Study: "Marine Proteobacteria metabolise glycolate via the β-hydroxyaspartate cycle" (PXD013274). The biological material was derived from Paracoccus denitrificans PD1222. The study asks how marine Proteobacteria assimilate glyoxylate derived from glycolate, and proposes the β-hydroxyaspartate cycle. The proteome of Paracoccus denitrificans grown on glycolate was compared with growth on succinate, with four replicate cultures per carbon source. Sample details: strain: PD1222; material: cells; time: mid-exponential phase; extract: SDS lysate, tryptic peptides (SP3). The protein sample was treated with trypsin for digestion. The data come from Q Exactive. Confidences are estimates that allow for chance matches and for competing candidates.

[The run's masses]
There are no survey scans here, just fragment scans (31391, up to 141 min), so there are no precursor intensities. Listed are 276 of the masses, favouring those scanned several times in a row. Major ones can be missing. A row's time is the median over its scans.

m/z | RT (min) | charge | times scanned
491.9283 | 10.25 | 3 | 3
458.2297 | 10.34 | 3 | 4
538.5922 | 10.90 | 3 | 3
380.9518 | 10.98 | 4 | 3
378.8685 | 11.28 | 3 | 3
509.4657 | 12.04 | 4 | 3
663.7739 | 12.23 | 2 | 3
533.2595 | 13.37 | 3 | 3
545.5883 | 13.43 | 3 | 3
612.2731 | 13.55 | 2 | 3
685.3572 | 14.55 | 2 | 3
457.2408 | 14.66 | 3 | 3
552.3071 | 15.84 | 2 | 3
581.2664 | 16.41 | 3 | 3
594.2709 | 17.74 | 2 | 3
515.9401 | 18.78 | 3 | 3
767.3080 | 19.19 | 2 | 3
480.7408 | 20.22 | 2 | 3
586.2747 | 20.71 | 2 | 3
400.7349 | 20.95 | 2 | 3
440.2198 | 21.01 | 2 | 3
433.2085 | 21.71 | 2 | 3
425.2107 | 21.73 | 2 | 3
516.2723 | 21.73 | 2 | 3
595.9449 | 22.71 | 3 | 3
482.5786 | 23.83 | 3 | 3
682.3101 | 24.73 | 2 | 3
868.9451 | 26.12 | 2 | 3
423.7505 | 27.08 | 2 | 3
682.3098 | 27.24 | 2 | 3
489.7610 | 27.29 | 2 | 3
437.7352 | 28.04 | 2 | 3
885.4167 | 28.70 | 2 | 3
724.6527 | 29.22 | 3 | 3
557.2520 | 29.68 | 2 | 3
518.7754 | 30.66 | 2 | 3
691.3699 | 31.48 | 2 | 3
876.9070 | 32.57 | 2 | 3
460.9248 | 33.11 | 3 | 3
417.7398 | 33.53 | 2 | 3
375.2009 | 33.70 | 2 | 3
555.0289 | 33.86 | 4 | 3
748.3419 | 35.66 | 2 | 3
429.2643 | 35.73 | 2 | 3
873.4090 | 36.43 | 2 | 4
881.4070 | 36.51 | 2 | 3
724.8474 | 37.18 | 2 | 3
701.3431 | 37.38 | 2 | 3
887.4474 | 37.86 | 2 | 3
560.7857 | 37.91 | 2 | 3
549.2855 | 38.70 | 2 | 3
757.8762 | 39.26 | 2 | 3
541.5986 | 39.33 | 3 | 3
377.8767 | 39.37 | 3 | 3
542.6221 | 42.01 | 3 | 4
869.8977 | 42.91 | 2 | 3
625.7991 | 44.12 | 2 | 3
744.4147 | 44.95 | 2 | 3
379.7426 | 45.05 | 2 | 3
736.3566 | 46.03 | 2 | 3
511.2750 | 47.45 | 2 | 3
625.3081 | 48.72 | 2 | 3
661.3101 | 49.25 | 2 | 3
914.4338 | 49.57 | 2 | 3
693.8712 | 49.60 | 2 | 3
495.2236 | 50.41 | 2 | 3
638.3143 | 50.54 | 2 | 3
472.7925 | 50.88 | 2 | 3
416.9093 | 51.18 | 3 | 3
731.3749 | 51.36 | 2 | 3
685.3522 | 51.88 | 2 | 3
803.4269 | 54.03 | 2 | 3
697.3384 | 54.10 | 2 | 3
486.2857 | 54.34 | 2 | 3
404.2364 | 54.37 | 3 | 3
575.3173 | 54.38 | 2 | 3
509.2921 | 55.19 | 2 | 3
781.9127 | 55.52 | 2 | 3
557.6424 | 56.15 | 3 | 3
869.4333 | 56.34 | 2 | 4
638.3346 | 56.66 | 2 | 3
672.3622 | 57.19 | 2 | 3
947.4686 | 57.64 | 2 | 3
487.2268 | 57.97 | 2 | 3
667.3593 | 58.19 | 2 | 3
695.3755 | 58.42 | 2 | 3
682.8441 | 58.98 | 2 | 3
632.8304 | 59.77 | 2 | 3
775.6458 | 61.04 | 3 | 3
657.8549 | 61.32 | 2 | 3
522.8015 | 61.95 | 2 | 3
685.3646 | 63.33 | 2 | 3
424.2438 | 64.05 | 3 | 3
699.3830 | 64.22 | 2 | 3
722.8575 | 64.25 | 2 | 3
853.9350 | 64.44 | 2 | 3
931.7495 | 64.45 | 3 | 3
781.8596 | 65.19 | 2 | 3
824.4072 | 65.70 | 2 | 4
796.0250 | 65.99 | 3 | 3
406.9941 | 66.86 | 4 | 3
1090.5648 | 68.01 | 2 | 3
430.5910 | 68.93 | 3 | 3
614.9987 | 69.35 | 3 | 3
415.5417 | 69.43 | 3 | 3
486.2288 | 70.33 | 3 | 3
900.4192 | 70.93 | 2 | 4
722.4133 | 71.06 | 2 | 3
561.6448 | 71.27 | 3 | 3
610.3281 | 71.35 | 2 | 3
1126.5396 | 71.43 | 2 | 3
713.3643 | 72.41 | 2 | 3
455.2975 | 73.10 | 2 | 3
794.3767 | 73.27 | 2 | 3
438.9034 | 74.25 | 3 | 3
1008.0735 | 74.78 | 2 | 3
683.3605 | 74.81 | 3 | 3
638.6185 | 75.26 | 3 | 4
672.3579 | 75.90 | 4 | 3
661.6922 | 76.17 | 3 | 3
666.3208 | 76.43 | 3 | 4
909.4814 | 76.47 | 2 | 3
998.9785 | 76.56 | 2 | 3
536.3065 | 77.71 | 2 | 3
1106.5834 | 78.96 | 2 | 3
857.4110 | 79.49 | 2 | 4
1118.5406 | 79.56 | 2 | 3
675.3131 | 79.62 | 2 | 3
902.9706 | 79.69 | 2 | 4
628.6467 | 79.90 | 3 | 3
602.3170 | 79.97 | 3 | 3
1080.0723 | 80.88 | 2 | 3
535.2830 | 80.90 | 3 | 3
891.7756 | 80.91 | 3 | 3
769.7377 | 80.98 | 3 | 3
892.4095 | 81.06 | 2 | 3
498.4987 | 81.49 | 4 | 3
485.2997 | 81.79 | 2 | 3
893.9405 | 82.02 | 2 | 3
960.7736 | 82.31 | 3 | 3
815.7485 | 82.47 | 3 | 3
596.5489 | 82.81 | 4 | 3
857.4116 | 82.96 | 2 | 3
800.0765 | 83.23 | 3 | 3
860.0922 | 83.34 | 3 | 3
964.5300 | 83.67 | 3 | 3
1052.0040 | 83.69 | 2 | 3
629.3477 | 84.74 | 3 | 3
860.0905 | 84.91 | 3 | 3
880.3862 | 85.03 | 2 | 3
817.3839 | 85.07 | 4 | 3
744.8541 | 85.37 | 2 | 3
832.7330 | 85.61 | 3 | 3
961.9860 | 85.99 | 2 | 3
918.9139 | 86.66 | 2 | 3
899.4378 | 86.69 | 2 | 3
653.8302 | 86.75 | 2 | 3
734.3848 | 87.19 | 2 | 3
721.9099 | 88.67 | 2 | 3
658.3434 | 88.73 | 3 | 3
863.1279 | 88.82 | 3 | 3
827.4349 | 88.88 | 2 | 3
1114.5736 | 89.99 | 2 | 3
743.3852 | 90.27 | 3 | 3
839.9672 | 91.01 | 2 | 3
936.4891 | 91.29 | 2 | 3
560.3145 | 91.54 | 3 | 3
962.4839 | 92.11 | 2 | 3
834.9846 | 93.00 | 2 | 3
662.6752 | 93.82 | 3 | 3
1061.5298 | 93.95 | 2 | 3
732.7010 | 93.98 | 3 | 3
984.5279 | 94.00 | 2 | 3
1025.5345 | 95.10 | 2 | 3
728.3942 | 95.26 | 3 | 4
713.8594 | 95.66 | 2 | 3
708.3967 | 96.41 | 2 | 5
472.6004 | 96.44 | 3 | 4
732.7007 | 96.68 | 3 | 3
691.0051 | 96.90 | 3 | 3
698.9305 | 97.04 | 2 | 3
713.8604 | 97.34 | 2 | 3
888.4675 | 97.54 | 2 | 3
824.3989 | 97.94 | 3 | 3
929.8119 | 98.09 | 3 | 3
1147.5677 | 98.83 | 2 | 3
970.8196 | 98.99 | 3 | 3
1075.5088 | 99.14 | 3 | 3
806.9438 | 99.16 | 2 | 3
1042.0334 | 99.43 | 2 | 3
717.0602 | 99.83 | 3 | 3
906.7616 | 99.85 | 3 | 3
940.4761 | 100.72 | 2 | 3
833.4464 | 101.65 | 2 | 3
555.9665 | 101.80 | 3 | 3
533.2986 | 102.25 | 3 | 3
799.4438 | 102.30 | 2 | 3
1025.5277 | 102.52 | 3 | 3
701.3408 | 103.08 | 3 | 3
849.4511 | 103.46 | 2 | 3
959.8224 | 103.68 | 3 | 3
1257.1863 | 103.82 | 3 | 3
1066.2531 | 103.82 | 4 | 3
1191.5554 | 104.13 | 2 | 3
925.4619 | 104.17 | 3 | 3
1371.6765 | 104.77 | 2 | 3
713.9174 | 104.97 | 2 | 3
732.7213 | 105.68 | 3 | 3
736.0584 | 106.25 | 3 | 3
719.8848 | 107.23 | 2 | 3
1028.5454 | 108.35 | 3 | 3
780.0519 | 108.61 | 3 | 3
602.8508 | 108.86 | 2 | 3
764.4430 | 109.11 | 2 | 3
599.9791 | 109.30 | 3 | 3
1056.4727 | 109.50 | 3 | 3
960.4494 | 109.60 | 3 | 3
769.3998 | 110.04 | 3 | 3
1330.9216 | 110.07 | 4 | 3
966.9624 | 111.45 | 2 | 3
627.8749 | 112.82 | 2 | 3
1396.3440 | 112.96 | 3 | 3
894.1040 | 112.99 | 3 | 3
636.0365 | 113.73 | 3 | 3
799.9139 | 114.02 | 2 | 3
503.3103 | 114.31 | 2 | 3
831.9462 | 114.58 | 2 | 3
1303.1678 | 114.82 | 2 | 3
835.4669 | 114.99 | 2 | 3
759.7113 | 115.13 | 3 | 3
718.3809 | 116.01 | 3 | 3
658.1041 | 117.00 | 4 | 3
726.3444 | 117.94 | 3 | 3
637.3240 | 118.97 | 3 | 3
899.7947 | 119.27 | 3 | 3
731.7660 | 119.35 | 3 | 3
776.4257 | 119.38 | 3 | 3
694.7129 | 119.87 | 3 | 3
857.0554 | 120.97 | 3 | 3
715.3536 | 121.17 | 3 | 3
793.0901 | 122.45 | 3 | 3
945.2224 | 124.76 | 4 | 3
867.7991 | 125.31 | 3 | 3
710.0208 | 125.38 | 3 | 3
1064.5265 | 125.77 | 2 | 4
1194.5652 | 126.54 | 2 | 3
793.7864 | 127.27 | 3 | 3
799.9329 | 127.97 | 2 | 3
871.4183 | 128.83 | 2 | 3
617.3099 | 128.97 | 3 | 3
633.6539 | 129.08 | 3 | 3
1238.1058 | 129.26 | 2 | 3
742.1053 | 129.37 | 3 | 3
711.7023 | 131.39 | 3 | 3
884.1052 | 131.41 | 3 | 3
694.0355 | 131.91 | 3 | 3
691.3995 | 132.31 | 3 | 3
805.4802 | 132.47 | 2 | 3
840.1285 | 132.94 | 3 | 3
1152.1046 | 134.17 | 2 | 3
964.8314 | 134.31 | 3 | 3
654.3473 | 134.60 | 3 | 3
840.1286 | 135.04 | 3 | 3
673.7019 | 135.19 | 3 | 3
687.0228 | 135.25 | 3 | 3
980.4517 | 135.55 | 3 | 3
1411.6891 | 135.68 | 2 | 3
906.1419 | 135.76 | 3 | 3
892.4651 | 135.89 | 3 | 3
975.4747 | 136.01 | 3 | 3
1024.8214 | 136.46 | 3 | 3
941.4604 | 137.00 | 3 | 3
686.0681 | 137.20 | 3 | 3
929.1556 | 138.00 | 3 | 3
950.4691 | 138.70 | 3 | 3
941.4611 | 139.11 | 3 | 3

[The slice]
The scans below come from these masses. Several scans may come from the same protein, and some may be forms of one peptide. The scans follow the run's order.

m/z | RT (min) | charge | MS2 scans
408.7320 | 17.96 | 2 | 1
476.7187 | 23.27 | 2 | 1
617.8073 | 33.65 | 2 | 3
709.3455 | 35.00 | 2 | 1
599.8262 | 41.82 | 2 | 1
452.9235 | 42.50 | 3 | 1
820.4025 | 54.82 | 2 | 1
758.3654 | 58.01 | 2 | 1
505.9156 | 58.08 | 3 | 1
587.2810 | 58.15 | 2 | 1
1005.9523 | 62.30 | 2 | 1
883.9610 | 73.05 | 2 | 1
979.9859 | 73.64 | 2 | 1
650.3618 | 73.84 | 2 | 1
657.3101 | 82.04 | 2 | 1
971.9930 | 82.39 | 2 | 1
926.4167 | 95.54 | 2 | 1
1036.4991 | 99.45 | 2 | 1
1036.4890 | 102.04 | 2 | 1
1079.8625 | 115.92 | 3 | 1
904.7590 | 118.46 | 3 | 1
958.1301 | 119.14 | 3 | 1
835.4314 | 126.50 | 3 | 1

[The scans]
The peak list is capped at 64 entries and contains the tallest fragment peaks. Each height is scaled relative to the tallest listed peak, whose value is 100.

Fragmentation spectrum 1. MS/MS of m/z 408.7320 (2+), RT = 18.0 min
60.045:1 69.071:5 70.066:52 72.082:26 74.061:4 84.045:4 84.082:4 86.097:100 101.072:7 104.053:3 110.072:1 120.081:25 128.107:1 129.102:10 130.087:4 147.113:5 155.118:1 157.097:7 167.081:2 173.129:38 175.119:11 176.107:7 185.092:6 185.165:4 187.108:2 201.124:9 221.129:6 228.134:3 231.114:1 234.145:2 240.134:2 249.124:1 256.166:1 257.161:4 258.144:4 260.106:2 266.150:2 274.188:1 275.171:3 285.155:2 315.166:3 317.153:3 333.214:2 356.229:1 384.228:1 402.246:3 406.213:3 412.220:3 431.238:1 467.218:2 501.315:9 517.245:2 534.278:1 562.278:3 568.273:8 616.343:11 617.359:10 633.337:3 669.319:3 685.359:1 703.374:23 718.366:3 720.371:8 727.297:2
Best hit: ISDVQVR (firm, 99%)
Protein: 5'-Nucleotidase domain protein (Pden_2882, A1B622)
Matched peaks: {"60.045": "immonium S", "72.082": "immonium V", "84.045": "immonium Q-NH3", "86.097": "immonium L/I", "101.072": "immonium Q", "173.129": "a2", "175.119": "y1", "201.124": "b2", "228.134": "internal-VQ", "257.161": "y2-NH3", "274.188": "y2", "402.246": "y3", "501.315": "y4", "616.343": "y5", "685.359": "y6-H2O", "703.374": "y6"}

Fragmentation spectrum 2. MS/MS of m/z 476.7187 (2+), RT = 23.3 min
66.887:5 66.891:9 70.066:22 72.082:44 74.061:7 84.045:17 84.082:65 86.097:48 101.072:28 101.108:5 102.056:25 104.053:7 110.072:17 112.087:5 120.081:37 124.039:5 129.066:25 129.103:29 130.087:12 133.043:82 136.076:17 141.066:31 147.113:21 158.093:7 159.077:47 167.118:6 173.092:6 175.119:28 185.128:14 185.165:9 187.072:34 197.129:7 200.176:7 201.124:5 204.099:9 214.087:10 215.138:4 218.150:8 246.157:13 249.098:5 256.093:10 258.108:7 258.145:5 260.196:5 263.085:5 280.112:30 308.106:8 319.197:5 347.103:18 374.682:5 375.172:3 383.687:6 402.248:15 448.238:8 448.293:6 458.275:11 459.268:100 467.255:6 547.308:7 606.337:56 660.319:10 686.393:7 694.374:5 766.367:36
Best hit: GEC(cam)FGGVAR (firm, 99%)
Protein: 5'-Nucleotidase domain protein (Pden_2882, A1B622)
Matched peaks: {"72.082": "immonium V", "84.045": "immonium E-H2O", "102.056": "immonium E", "112.087": "immonium R-NH3", "120.081": "immonium F", "133.043": "immonium C(cam)", "158.093": "y1-NH3", "159.077": "a2", "175.119": "y1", "187.072": "b2", "246.157": "y2", "347.103": "b3", "375.172": "y7-NH3++", "383.687": "y7++", "402.248": "y4", "459.268": "y5", "606.337": "y6", "766.367": "y7"}
Likely also present: GAEFVETAK, charge 2, m/z 476.24; its peaks: b2 129.066, y1 147.113, y2 218.150, b3 258.108, y3 319.197, y4 448.238, y5 547.308, y6 694.374

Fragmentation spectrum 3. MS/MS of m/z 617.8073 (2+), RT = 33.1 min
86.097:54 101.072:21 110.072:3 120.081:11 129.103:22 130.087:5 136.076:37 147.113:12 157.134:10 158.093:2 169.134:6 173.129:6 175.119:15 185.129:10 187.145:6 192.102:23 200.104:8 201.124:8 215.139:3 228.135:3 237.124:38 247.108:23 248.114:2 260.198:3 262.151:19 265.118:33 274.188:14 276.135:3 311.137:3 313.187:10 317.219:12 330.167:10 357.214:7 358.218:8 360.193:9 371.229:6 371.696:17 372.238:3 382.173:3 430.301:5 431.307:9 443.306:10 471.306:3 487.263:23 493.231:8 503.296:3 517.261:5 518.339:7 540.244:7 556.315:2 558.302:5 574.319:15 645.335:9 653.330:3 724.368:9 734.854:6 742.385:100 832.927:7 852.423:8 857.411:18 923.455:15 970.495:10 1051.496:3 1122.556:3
Best hit: YTLDPSAPAGSR (firm, 99%)
Protein: 5'-Nucleotidase domain protein (Pden_2882, A1B622)
Matched peaks: {"86.097": "immonium L/I", "136.076": "immonium Y", "158.093": "y1-NH3", "175.119": "y1", "187.145": "internal-TL-CO", "215.139": "internal-TL", "237.124": "a2", "247.108": "b2-H2O", "262.151": "y2", "265.118": "b2", "330.167": "internal-TLD", "360.193": "b3-H2O", "371.696": "y8++", "487.263": "y5", "493.231": "b4", "558.302": "y6", "645.335": "y7", "724.368": "y8-H2O", "742.385": "y8", "857.411": "y9", "970.495": "y10"}

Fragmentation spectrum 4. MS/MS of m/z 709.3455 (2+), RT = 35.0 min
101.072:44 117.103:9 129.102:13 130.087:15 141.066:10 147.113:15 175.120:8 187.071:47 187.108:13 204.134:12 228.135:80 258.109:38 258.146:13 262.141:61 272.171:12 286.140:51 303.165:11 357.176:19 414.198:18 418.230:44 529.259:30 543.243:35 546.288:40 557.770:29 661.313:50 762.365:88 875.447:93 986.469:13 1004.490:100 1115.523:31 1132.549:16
Best hit: ADVQELTDQGVDK (firm, 99%)
Protein: 5'-Nucleotidase domain protein (Pden_2882, A1B622)
Matched peaks: {"101.072": "immonium Q", "129.102": "y1-H2O", "130.087": "y1-NH3", "147.113": "y1", "187.071": "b2", "228.135": "internal-VQ", "258.109": "internal-QE", "258.146": "a3", "262.141": "y2", "286.140": "b3", "357.176": "internal-VQE", "414.198": "b4", "418.230": "y4", "529.259": "y5-NH3", "543.243": "b5", "546.288": "y5", "557.770": "y10-H2O++", "661.313": "y6", "762.365": "y7", "875.447": "y8", "1004.490": "y9", "1115.523": "y10-NH3", "1132.549": "y10"}

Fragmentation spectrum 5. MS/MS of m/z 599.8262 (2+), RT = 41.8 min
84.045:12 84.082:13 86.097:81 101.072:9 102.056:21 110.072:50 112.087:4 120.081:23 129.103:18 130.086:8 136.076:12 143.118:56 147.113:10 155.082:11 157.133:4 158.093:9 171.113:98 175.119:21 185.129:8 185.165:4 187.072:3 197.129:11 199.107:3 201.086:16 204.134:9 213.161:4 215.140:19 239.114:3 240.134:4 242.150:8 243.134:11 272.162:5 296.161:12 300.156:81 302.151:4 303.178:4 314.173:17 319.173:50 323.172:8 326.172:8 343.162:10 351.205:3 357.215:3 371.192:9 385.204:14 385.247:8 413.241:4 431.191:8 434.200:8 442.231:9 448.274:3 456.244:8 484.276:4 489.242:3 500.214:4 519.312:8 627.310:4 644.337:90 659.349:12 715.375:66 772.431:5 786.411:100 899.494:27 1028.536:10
Best hit: VAEIAAPIDGSR (firm, 99%)
Protein: 5'-Nucleotidase domain protein (Pden_2882, A1B622)
Matched peaks: {"84.045": "immonium E-H2O", "86.097": "immonium L/I", "102.056": "immonium E", "112.087": "immonium R-NH3", "143.118": "a2", "157.133": "internal-IA-CO", "158.093": "y1-NH3", "171.113": "b2", "175.119": "y1", "185.129": "internal-IA", "201.086": "internal-AE", "215.140": "internal-EI-CO", "240.134": "internal-AAP", "243.134": "internal-EI", "272.162": "a3", "296.161": "internal-AEI-H2O", "300.156": "b3", "314.173": "internal-AEI", "319.173": "y3", "326.172": "internal-PID", "385.247": "a4", "413.241": "b4", "434.200": "y4", "484.276": "b5", "627.310": "y6-NH3", "644.337": "y6", "715.375": "y7", "786.411": "y8", "899.494": "y9", "1028.536": "y10"}

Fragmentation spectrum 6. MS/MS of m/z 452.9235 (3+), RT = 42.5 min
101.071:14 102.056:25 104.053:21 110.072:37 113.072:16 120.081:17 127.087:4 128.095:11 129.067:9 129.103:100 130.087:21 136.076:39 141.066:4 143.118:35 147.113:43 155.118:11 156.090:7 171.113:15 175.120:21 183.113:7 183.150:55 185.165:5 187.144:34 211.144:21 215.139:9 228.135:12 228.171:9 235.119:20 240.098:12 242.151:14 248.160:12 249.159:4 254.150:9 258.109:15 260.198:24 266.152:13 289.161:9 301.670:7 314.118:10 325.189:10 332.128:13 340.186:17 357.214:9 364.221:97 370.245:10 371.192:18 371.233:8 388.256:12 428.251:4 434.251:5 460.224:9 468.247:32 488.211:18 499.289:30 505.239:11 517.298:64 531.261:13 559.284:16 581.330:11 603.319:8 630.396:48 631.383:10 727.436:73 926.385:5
Best hit: VKEMAAPIEQLK (firm, 99%)
Protein: 5'-Nucleotidase domain protein (Pden_2882, A1B622)
Matched peaks: {"101.071": "immonium Q", "102.056": "immonium E", "104.053": "immonium M", "129.103": "y1-H2O", "130.087": "y1-NH3", "147.113": "y1", "211.144": "b2-NH3", "228.171": "b2", "260.198": "y2", "314.118": "internal-EMA-H2O", "332.128": "internal-EMA", "340.186": "b3-NH3", "357.214": "b3", "364.221": "y6++", "370.245": "y3-H2O", "371.192": "internal-IEQ", "371.233": "y3-NH3", "388.256": "y3", "460.224": "internal-KEMA", "468.247": "internal-PIEQ", "499.289": "y4-H2O", "517.298": "y4", "581.330": "internal-PIEQL", "727.436": "y6"}

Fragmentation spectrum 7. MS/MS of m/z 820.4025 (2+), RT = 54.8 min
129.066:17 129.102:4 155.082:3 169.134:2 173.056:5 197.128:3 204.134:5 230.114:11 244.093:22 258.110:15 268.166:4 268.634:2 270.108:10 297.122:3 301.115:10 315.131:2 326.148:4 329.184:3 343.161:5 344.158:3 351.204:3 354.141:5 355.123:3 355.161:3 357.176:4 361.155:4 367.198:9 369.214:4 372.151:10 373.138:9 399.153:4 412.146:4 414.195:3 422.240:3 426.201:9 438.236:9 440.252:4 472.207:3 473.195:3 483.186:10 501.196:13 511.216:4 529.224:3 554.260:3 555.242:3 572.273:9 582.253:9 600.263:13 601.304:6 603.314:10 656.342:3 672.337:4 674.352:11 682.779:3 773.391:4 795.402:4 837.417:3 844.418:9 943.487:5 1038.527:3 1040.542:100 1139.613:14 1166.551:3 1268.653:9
Best hit: GADGAEVPVATAYAYGK (firm, 99%)
Protein: 5'-Nucleotidase domain protein (Pden_2882, A1B622)
Matched peaks: {"129.066": "b2", "129.102": "y1-H2O", "169.134": "internal-VP-CO", "173.056": "internal-DG", "197.128": "internal-VP", "204.134": "y2", "244.093": "b3", "258.110": "internal-GAE", "268.166": "internal-PVA", "301.115": "b4", "315.131": "internal-ADGA", "344.158": "a5", "354.141": "b5-H2O", "357.176": "internal-GAEV", "367.198": "y3", "369.214": "internal-PVAT", "372.151": "b5", "373.138": "internal-DGAE", "438.236": "y4", "440.252": "internal-PVATA", "483.186": "b6-H2O", "501.196": "b6", "582.253": "b7-H2O", "600.263": "b7", "601.304": "y5", "603.314": "internal-PVATAY", "672.337": "y6", "773.391": "y7", "844.418": "y8", "943.487": "y9", "1040.542": "y10", "1139.613": "y11", "1268.653": "y12"}

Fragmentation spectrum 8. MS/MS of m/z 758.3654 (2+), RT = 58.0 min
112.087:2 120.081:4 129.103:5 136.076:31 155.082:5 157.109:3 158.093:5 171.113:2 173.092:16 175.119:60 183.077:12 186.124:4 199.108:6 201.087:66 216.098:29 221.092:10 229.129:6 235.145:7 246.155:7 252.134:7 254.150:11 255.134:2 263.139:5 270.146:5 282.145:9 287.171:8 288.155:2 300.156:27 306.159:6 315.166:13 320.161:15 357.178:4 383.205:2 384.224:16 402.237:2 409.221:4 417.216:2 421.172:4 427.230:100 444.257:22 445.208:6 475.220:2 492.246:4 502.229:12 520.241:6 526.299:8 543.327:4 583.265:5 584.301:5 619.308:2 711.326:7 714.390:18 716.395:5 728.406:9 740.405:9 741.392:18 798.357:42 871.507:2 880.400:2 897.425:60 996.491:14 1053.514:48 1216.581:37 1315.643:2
Best hit: EAVYGVVSQNYMR (firm, 99%)
Protein: 5'-Nucleotidase domain protein (Pden_2882, A1B622)
Matched peaks: {"112.087": "immonium R-NH3", "136.076": "immonium Y", "157.109": "y1-H2O", "158.093": "y1-NH3", "171.113": "internal-AV", "173.092": "a2", "175.119": "y1", "183.077": "b2-H2O", "201.087": "b2", "216.098": "internal-SQ", "221.092": "internal-YG", "235.145": "internal-VY-CO", "263.139": "internal-VY", "282.145": "b3-H2O", "300.156": "b3", "306.159": "y2", "315.166": "internal-VSQ", "320.161": "internal-VYG", "445.208": "b4-H2O", "492.246": "a5", "502.229": "b5-H2O", "520.241": "b5", "583.265": "y4", "619.308": "b6", "711.326": "y5", "798.357": "y6", "880.400": "y7-NH3", "897.425": "y7", "996.491": "y8", "1053.514": "y9", "1216.581": "y10", "1315.643": "y11"}

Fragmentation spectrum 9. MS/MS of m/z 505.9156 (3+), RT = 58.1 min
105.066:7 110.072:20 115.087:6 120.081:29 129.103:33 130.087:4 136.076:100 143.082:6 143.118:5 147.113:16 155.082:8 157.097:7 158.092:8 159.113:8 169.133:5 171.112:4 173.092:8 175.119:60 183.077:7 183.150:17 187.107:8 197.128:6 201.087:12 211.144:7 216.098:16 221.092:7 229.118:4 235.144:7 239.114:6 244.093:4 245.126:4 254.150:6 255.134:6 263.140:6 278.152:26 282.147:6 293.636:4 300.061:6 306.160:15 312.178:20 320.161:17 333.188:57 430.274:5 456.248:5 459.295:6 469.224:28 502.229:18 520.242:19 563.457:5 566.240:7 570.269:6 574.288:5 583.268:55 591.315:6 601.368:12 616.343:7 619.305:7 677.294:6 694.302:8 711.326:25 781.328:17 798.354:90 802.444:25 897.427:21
The same neutral mass as scan 8, at another charge and at about the same time. Shared peaks include that scan's b5, b6, y1, y2, y4, y5, y6 and y7.
Best hit: EAVYGVVSQNYMR (firm, 99%)
Protein: 5'-Nucleotidase domain protein (Pden_2882, A1B622)
Matched peaks: {"129.103": "internal-GV-CO", "136.076": "immonium Y", "143.118": "internal-AV-CO", "157.097": "internal-GV", "158.092": "y1-NH3", "159.113": "internal-VS-CO", "171.112": "internal-AV", "173.092": "a2", "175.119": "y1", "183.077": "b2-H2O", "187.107": "internal-VS", "201.087": "b2", "216.098": "internal-SQ", "221.092": "internal-YG", "235.144": "internal-VY-CO", "263.140": "internal-VY", "282.147": "b3-H2O", "306.160": "y2", "320.161": "internal-VYG", "469.224": "y3", "502.229": "b5-H2O", "520.242": "b5", "566.240": "y4-NH3", "583.268": "y4", "591.315": "a6", "619.305": "b6", "694.302": "y5-NH3", "711.326": "y5", "781.328": "y6-NH3", "798.354": "y6", "897.427": "y7"}

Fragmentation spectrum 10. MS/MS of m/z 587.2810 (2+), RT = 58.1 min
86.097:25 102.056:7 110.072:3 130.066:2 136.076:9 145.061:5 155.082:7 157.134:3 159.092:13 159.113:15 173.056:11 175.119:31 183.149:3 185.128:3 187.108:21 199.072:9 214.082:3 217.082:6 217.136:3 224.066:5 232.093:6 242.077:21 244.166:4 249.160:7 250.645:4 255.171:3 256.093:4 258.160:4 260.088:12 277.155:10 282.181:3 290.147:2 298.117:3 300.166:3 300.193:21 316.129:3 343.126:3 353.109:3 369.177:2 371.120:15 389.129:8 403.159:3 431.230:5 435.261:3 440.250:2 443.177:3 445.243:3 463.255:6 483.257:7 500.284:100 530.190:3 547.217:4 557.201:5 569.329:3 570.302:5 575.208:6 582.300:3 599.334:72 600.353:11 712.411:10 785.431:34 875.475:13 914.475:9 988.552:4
Best hit: DGSEWVPIDR (firm, 99%)
Protein: 5'-Nucleotidase domain protein (Pden_2882, A1B622)
Matched peaks: {"86.097": "immonium L/I", "102.056": "immonium E", "145.061": "a2", "159.092": "immonium W", "173.056": "b2", "175.119": "y1", "199.072": "internal-SE-H2O", "217.082": "internal-SE", "232.093": "a3", "242.077": "b3-H2O", "260.088": "b3", "290.147": "y2", "298.117": "internal-EW-H2O", "316.129": "internal-EW", "371.120": "b4-H2O", "389.129": "b4", "403.159": "internal-SEW", "483.257": "y4-NH3", "500.284": "y4", "547.217": "a5", "557.201": "b5-H2O", "575.208": "b5", "785.431": "y6", "914.475": "y7"}
Likely also present: SVLYIPAANAR, charge 2, m/z 587.83; its peaks: b2 187.108, b3 300.193, b4 463.255, y7 712.411, y8 875.475

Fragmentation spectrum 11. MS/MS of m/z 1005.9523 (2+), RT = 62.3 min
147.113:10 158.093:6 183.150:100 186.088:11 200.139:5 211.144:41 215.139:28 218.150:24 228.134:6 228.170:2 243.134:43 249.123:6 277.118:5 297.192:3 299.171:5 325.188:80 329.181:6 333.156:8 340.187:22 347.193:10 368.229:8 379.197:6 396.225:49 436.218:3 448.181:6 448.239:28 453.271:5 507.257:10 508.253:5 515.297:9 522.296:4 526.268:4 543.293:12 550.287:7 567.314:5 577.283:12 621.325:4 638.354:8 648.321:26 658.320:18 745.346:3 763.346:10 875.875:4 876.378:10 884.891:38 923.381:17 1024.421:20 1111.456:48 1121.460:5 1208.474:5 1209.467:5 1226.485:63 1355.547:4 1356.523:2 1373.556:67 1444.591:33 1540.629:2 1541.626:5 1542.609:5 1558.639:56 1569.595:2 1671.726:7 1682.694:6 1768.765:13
Best hit: IEPINAFDSTC(cam)DAETEAK (firm, 99%)
Protein: 5'-Nucleotidase domain protein (Pden_2882, A1B622)
Matched peaks: {"147.113": "y1", "158.093": "internal-NA-CO", "183.150": "internal-PI-CO", "186.088": "internal-NA", "200.139": "y2-H2O", "211.144": "internal-PI", "215.139": "a2", "218.150": "y2", "228.134": "internal-IN", "243.134": "b2", "299.171": "internal-INA", "325.188": "internal-PIN", "329.181": "y3-H2O", "333.156": "internal-NAF", "340.187": "b3", "347.193": "y3", "396.225": "internal-PINA", "448.181": "internal-NAFD", "448.239": "y4", "453.271": "b4", "543.293": "internal-PINAF", "550.287": "b5-NH3", "567.314": "b5", "577.283": "y5", "621.325": "b6-NH3", "638.354": "b6", "648.321": "y6", "658.320": "internal-PINAFD", "763.346": "y7", "876.378": "y16-NH3++", "884.891": "y16++", "923.381": "y8", "1024.421": "y9", "1111.456": "y10", "1208.474": "y11-H2O", "1209.467": "y11-NH3", "1226.485": "y11", "1355.547": "y12-H2O", "1356.523": "y12-NH3", "1373.556": "y12", "1444.591": "y13", "1540.629": "y14-H2O", "1558.639": "y14", "1671.726": "y15", "1768.765": "y16"}

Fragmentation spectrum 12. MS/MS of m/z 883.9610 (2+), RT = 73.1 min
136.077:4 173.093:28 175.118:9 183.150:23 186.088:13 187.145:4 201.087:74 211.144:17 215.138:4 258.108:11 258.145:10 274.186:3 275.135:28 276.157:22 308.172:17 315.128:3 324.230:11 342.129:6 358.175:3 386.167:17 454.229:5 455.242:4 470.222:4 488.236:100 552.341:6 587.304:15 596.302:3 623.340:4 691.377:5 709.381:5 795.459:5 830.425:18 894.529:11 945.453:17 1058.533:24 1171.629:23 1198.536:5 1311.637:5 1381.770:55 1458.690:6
Best hit: AEGQPILLDGSVVPDEK (firm, 99%)
Protein: 5'-Nucleotidase domain protein (Pden_2882, A1B622)
Matched peaks: {"173.093": "a2", "183.150": "internal-PI-CO", "186.088": "internal-GQ", "201.087": "b2", "211.144": "internal-PI", "258.108": "b3", "258.145": "y2-H2O", "276.157": "y2", "315.128": "internal-EGQ", "324.230": "internal-PIL", "342.129": "internal-PDE", "358.175": "a4", "386.167": "b4", "470.222": "y4-H2O", "488.236": "y4", "552.341": "internal-PILLD", "587.304": "y5", "596.302": "b6", "691.377": "y13++", "709.381": "b7", "830.425": "y8", "945.453": "y9", "1058.533": "y10", "1171.629": "y11", "1381.770": "y13"}

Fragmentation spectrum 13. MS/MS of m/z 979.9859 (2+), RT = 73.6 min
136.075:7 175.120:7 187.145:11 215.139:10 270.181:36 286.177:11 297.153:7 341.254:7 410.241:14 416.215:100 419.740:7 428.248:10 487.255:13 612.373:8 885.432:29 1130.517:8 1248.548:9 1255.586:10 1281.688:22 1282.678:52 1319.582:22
Best hit: VGIVSALAM(ox)DTPETAAPGDK (good, 90%)
Protein: 5'-Nucleotidase domain protein (Pden_2882, A1B622)
Matched peaks: {"270.181": "b3", "416.215": "y4", "487.255": "y5", "885.432": "y9", "1248.548": "y12", "1255.586": "y13-CH4SO", "1319.582": "y13"}

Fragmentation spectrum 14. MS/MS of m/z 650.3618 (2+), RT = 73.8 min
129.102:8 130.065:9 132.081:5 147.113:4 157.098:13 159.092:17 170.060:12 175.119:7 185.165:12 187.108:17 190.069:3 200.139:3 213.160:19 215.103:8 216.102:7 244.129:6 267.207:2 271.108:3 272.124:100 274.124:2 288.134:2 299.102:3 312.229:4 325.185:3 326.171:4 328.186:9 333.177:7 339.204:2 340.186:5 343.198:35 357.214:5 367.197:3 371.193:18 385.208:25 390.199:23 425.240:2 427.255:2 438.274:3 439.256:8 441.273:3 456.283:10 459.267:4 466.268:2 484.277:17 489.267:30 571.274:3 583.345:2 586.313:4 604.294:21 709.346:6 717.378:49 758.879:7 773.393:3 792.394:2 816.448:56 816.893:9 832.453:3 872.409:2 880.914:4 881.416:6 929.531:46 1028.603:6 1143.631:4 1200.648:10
Best hit: VGDVLVLDVGGEK (firm, 99%)
Protein: 5'-Nucleotidase domain protein (Pden_2882, A1B622)
Matched peaks: {"129.102": "a2", "147.113": "y1", "157.098": "b2", "185.165": "internal-VL-CO", "187.108": "internal-DV-CO", "213.160": "internal-VL", "215.103": "internal-DV", "244.129": "a3", "272.124": "b3", "312.229": "internal-VLV", "328.186": "internal-DVL", "333.177": "y3", "343.198": "a4", "371.193": "b4", "385.208": "internal-GDVL", "390.199": "y4", "427.255": "internal-DVLV", "441.273": "internal-LVLD", "456.283": "a5", "466.268": "b5-H2O", "484.277": "b5", "489.267": "y5", "583.345": "b6", "604.294": "y6", "717.378": "y7", "816.448": "y8", "929.531": "y9", "1028.603": "y10", "1143.631": "y11", "1200.648": "y12"}

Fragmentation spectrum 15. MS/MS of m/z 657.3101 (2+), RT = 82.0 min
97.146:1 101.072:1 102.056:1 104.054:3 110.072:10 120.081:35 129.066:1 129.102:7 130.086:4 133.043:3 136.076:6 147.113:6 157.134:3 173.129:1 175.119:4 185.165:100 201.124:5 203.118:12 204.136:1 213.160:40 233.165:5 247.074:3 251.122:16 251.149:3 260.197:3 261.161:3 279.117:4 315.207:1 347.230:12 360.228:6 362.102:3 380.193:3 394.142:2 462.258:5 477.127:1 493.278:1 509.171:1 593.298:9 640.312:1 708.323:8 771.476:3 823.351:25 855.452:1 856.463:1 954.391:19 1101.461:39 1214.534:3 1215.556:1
Best hit: VIFMDDMDSLK (firm, 99%)
Protein: 5'-Nucleotidase domain protein (Pden_2882, A1B622)
Matched peaks: {"104.054": "immonium M", "120.081": "immonium F", "129.102": "y1-H2O", "130.086": "y1-NH3", "147.113": "y1", "173.129": "internal-SL-CO", "185.165": "a2", "201.124": "internal-SL", "213.160": "b2", "233.165": "internal-IF-CO", "247.074": "internal-MD", "251.122": "internal-FM-CO", "260.197": "y2", "261.161": "internal-IF", "279.117": "internal-FM", "347.230": "y3", "360.228": "b3", "362.102": "internal-MDD", "394.142": "internal-FMD", "462.258": "y4", "477.127": "internal-DDMD", "509.171": "internal-FMDD", "593.298": "y5", "708.323": "y6", "823.351": "y7", "954.391": "y8", "1101.461": "y9", "1214.534": "y10"}

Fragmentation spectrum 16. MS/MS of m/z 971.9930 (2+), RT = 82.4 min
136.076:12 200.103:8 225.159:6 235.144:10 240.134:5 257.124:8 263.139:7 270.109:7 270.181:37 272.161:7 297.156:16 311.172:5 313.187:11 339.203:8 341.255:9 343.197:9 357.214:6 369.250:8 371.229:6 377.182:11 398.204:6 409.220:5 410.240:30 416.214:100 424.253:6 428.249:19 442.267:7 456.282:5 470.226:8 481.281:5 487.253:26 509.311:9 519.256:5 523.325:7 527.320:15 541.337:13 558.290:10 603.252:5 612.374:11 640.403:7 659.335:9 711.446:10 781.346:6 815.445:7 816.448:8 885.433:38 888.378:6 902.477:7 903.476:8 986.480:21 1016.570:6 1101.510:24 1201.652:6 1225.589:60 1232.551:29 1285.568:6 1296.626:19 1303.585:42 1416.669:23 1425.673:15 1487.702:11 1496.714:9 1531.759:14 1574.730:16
Relative to scan 13, this peptide measures about 15.99 Da lighter. Recurring here: that scan's b3, y4, y5 and y9. Shifted by that mass: that scan's y12 to 1232.551, y13 to 1303.585.
Best hit: VGIVSALAMDTPETAAPGDK (firm, 99%)
Protein: 5'-Nucleotidase domain protein (Pden_2882, A1B622)
Matched peaks: {"240.134": "internal-AAP", "270.109": "internal-PGD", "270.181": "b3", "272.161": "internal-SAL", "297.156": "internal-AAPG", "341.255": "a4", "343.197": "internal-SALA", "357.214": "internal-GIVS", "369.250": "b4", "371.229": "internal-IVSA", "398.204": "y4-H2O", "416.214": "y4", "456.282": "b5", "470.226": "y5-NH3", "487.253": "y5", "509.311": "b6-H2O", "527.320": "b6", "558.290": "y6", "640.403": "b7", "659.335": "y7", "711.446": "b8", "885.433": "y9", "986.480": "y10", "1101.510": "y11", "1232.551": "y12", "1285.568": "y13-H2O", "1303.585": "y13", "1416.669": "y14", "1487.702": "y15", "1574.730": "y16"}
Likely also present: YVNAAEAPAYLEQDFSR, charge 2, m/z 972.46; its peaks: b2 263.139, b3 377.182, y3 409.220, b5 519.256, y6 781.346, y10 1225.589, y11 1296.626, y12 1425.673

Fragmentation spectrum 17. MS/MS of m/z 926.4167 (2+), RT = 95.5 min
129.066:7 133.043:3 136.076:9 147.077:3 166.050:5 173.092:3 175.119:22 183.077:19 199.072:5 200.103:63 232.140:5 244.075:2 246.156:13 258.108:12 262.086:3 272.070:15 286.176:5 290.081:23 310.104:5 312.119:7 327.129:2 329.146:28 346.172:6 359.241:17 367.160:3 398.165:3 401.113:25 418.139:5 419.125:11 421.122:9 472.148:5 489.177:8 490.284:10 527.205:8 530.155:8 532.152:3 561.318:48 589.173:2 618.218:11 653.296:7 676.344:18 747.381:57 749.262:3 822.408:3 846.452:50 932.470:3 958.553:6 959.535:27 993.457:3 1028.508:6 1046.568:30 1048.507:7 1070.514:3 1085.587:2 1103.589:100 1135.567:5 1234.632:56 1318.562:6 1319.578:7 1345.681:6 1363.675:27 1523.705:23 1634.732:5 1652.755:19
Best hit: AQEC(cam)EMGSLVADAMLAR (good, 90%)
Protein: 5'-Nucleotidase domain protein (Pden_2882, A1B622)
Matched peaks: {"133.043": "immonium C(cam)", "175.119": "y1", "183.077": "b2-NH3", "200.103": "b2", "246.156": "y2", "258.108": "internal-QE", "262.086": "internal-EC(cam)-CO", "272.070": "internal-EC(cam)-H2O", "290.081": "internal-EC(cam)", "312.119": "b3-NH3", "329.146": "b3", "359.241": "y3", "401.113": "internal-EC(cam)E-H2O", "418.139": "internal-QEC(cam)", "419.125": "internal-EC(cam)E", "421.122": "internal-C(cam)EM", "472.148": "b4-NH3", "489.177": "b4", "490.284": "y4", "561.318": "y5", "618.218": "b5", "676.344": "y6", "747.381": "y7", "749.262": "b6", "846.452": "y8", "959.535": "y9", "1046.568": "y10", "1085.587": "y11-H2O", "1103.589": "y11", "1234.632": "y12", "1363.675": "y13", "1523.705": "y14", "1634.732": "y15-H2O", "1652.755": "y15"}

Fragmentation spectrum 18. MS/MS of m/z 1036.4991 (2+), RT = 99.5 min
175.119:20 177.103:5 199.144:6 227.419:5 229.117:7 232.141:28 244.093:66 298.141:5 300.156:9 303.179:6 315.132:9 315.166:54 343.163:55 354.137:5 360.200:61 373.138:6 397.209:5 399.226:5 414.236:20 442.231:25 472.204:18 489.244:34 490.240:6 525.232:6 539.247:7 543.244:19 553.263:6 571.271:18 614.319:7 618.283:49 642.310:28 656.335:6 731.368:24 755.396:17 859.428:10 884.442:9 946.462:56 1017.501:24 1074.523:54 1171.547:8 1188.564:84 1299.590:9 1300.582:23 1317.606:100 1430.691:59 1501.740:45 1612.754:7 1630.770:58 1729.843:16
Best hit: GADVVEALENGASQIEEGAGR (firm, 99%)
Protein: 5'-Nucleotidase domain protein (Pden_2882, A1B622)
Matched peaks: {"175.119": "y1", "199.144": "internal-VV", "229.117": "internal-VE", "232.141": "y2", "244.093": "b3", "300.156": "internal-VEA", "303.179": "y3", "315.132": "internal-EGAG", "315.166": "a4", "343.163": "b4", "360.200": "y4", "399.226": "internal-VVEA", "414.236": "a5", "442.231": "b5", "489.244": "y5", "553.263": "b6-H2O", "571.271": "b6", "614.319": "a7", "618.283": "y6", "642.310": "b7", "731.368": "y7", "755.396": "b8", "859.428": "y8", "884.442": "b9", "946.462": "y9", "1017.501": "y10", "1074.523": "y11", "1171.547": "y12-NH3", "1188.564": "y12", "1299.590": "y13-H2O", "1300.582": "y13-NH3", "1317.606": "y13", "1430.691": "y14", "1501.740": "y15", "1612.754": "y16-H2O", "1630.770": "y16", "1729.843": "y17"}

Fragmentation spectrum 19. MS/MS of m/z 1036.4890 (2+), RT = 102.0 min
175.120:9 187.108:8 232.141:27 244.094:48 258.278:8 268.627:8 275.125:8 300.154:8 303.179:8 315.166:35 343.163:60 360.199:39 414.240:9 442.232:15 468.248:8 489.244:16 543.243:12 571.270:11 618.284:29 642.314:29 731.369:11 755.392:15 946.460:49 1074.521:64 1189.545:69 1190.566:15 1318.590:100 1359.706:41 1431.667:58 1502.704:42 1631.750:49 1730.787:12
The same precursor as scan 18, but 3 min later. Recurring here: that scan's y2, y3, y4, y5, y6, y7, y9 and y11.
Best hit: GADVVEALENGASQIEEGAGR (good, 90%)
Protein: 5'-Nucleotidase domain protein (Pden_2882, A1B622)
Matched peaks: {"175.120": "y1", "232.141": "y2", "244.094": "b3", "300.154": "internal-VEA", "303.179": "y3", "315.166": "a4", "343.163": "b4", "360.199": "y4", "442.232": "b5", "489.244": "y5", "571.270": "b6", "618.284": "y6", "642.314": "b7", "731.369": "y7", "755.392": "b8", "946.460": "y9", "1074.521": "y11"}

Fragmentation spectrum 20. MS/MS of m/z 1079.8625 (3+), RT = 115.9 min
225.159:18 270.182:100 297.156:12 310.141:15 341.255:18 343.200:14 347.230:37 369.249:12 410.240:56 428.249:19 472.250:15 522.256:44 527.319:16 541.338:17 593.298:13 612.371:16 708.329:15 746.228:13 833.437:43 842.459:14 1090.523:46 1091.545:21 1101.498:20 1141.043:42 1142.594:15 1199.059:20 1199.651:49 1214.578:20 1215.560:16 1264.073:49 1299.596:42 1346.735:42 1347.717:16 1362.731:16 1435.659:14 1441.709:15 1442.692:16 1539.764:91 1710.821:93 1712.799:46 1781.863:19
Against scan 16, this peptide measures about 1294.59 Da heavier. Recurring here: that scan's b3, b4 and b6. Shifted by that mass: scan 16's y4 to 1710.821 (y15 here), y5 to 1781.863 (y16 here).
Best hit: VGIVSALAMDTPETAAPGDKVIFMDDMDSLK (good, 90%)
Protein: 5'-Nucleotidase domain protein (Pden_2882, A1B622)
Matched peaks: {"270.182": "b3", "297.156": "y5++", "341.255": "a4", "343.200": "internal-DKV", "347.230": "y3", "369.249": "b4", "527.319": "b6", "593.298": "y5", "708.329": "y6", "1090.523": "y20++", "1141.043": "y21++", "1142.594": "b23++", "1264.073": "y23++", "1299.596": "y24++", "1441.709": "y12", "1710.821": "y15", "1781.863": "y16"}

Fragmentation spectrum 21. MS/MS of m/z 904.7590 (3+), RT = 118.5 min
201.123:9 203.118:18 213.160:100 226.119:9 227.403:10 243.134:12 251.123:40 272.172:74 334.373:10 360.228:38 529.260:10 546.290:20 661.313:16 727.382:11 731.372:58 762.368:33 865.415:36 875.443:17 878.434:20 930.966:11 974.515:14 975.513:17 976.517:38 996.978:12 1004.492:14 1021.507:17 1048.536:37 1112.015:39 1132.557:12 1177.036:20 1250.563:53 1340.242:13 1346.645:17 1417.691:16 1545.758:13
Relative to scan 4, the neutral mass is about 1294.58 Da heavier. The peaks in common include scan 4's y5, y6, y7, y8, y9 and y10.
Best hit: VIFMDDMDSLKADVQELTDQGVDK (firm, 99%)
Protein: 5'-Nucleotidase domain protein (Pden_2882, A1B622)
Matched peaks: {"201.123": "internal-SL", "213.160": "b2", "243.134": "internal-EL", "360.228": "b3", "529.260": "y5-NH3", "546.290": "y5", "661.313": "y6", "762.368": "y7", "875.443": "y8", "930.966": "y17++", "1004.492": "y9", "1132.557": "y10", "1177.036": "y21++", "1250.563": "y22++", "1346.645": "y12", "1417.691": "y13", "1545.758": "y14"}

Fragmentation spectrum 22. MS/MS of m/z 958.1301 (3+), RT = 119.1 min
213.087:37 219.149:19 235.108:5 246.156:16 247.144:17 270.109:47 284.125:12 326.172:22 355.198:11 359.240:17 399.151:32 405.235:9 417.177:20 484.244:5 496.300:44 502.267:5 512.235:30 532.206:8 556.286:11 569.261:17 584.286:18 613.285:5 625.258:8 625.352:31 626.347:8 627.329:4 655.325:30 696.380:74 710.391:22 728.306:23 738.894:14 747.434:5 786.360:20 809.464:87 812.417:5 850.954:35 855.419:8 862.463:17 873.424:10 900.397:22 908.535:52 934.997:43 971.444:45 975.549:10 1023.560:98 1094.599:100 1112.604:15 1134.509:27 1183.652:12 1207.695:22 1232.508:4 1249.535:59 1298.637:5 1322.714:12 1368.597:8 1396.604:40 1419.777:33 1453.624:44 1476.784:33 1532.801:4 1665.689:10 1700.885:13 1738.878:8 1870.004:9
Best hit: VFAEHAMNAYDFGPDLADVLAEHLAR (firm, 99%)
Protein: 5'-Nucleotidase domain protein (Pden_2882, A1B622)
Matched peaks: {"213.087": "internal-PD", "219.149": "a2", "235.108": "internal-AY", "246.156": "y2", "247.144": "b2", "270.109": "internal-GPD", "326.172": "internal-PDL", "359.240": "y3", "405.235": "y7++", "417.177": "internal-DFGP", "496.300": "y4", "512.235": "internal-PDLAD", "556.286": "a5", "584.286": "b5", "627.329": "a6", "655.325": "b6", "696.380": "y6", "710.391": "y13++", "738.894": "y14++", "786.360": "b7", "809.464": "y7", "900.397": "b8", "908.535": "y8", "971.444": "b9", "1023.560": "y9", "1094.599": "y10", "1134.509": "b10", "1207.695": "y11", "1232.508": "b11-NH3", "1249.535": "b11", "1322.714": "y12", "1396.604": "b12", "1419.777": "y13", "1453.624": "b13", "1476.784": "y14", "1665.689": "b15", "1738.878": "y16"}

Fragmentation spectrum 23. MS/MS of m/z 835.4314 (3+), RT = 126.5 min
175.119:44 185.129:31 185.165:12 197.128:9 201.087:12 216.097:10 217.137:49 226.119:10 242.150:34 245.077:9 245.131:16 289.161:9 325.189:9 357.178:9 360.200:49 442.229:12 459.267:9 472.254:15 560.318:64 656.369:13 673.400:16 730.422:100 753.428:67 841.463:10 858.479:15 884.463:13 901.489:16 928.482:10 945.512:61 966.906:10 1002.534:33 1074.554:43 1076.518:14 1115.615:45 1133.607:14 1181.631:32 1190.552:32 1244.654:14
Best hit: LVGDMLDGAGFIAGLESQGITVANR (firm, 99%)
Protein: shikimate dehydrogenase (NADP(+)) (Pden_4664, A1BB31)
Matched peaks: {"175.119": "y1", "185.129": "internal-IA", "185.165": "a2", "216.097": "internal-SQ", "217.137": "internal-ML-CO", "242.150": "internal-IAG", "245.131": "internal-ML", "289.161": "y2", "357.178": "internal-LDGA", "360.200": "y3", "459.267": "y4", "560.318": "y5", "656.369": "y6-NH3", "673.400": "y6", "730.422": "y7", "858.479": "y8", "928.482": "y9-NH3", "945.512": "y9", "1074.554": "y10", "1076.518": "b11", "1244.654": "y12"}

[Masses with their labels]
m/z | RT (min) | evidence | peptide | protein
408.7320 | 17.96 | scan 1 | ISDVQVR | 5'-Nucleotidase domain protein (A1B622)
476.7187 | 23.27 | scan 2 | GEC(cam)FGGVAR | 5'-Nucleotidase domain protein (A1B622)
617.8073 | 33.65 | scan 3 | YTLDPSAPAGSR | 5'-Nucleotidase domain protein (A1B622)
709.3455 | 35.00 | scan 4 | ADVQELTDQGVDK | 5'-Nucleotidase domain protein (A1B622)
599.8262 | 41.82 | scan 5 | VAEIAAPIDGSR | 5'-Nucleotidase domain protein (A1B622)
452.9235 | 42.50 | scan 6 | VKEMAAPIEQLK | 5'-Nucleotidase domain protein (A1B622)
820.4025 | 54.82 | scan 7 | GADGAEVPVATAYAYGK | 5'-Nucleotidase domain protein (A1B622)
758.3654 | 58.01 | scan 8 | EAVYGVVSQNYMR | 5'-Nucleotidase domain protein (A1B622)
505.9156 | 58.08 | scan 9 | EAVYGVVSQNYMR | 5'-Nucleotidase domain protein (A1B622)
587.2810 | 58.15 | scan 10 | DGSEWVPIDR | 5'-Nucleotidase domain protein (A1B622)
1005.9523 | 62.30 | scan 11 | IEPINAFDSTC(cam)DAETEAK | 5'-Nucleotidase domain protein (A1B622)
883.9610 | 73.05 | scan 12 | AEGQPILLDGSVVPDEK | 5'-Nucleotidase domain protein (A1B622)
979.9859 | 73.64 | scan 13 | VGIVSALAM(ox)DTPETAAPGDK | 5'-Nucleotidase domain protein (A1B622)
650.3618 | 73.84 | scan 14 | VGDVLVLDVGGEK | 5'-Nucleotidase domain protein (A1B622)
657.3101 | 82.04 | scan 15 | VIFMDDMDSLK | 5'-Nucleotidase domain protein (A1B622)
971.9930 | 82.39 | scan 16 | VGIVSALAMDTPETAAPGDK | 5'-Nucleotidase domain protein (A1B622)
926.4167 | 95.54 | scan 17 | AQEC(cam)EMGSLVADAMLAR | 5'-Nucleotidase domain protein (A1B622)
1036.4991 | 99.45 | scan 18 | GADVVEALENGASQIEEGAGR | 5'-Nucleotidase domain protein (A1B622)
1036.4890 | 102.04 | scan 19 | GADVVEALENGASQIEEGAGR | 5'-Nucleotidase domain protein (A1B622)
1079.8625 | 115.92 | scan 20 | VGIVSALAMDTPETAAPGDKVIFMDDMDSLK | 5'-Nucleotidase domain protein (A1B622)
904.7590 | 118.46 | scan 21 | VIFMDDMDSLKADVQELTDQGVDK | 5'-Nucleotidase domain protein (A1B622)
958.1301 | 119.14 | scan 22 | VFAEHAMNAYDFGPDLADVLAEHLAR | 5'-Nucleotidase domain protein (A1B622)
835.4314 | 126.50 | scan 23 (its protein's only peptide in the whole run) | LVGDMLDGAGFIAGLESQGITVANR | shikimate dehydrogenase (NADP(+)) (A1BB31) (rests on one peptide)

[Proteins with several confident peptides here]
- Scans 1, 2, 3, 4, 5, 6, 7, 8, 9, 10, 11, 12, 13, 14, 15, 16, 17, 18, 19, 20, 21 and 22: 19 peptides of 5'-Nucleotidase domain protein (Pden_2882, A1B622). These scans cover residues 37-63, 159-215, 265-281, 299-315, 320-331, 335-346, 351-367, 414-434, 443-484 and 492-517 of its 533 residues.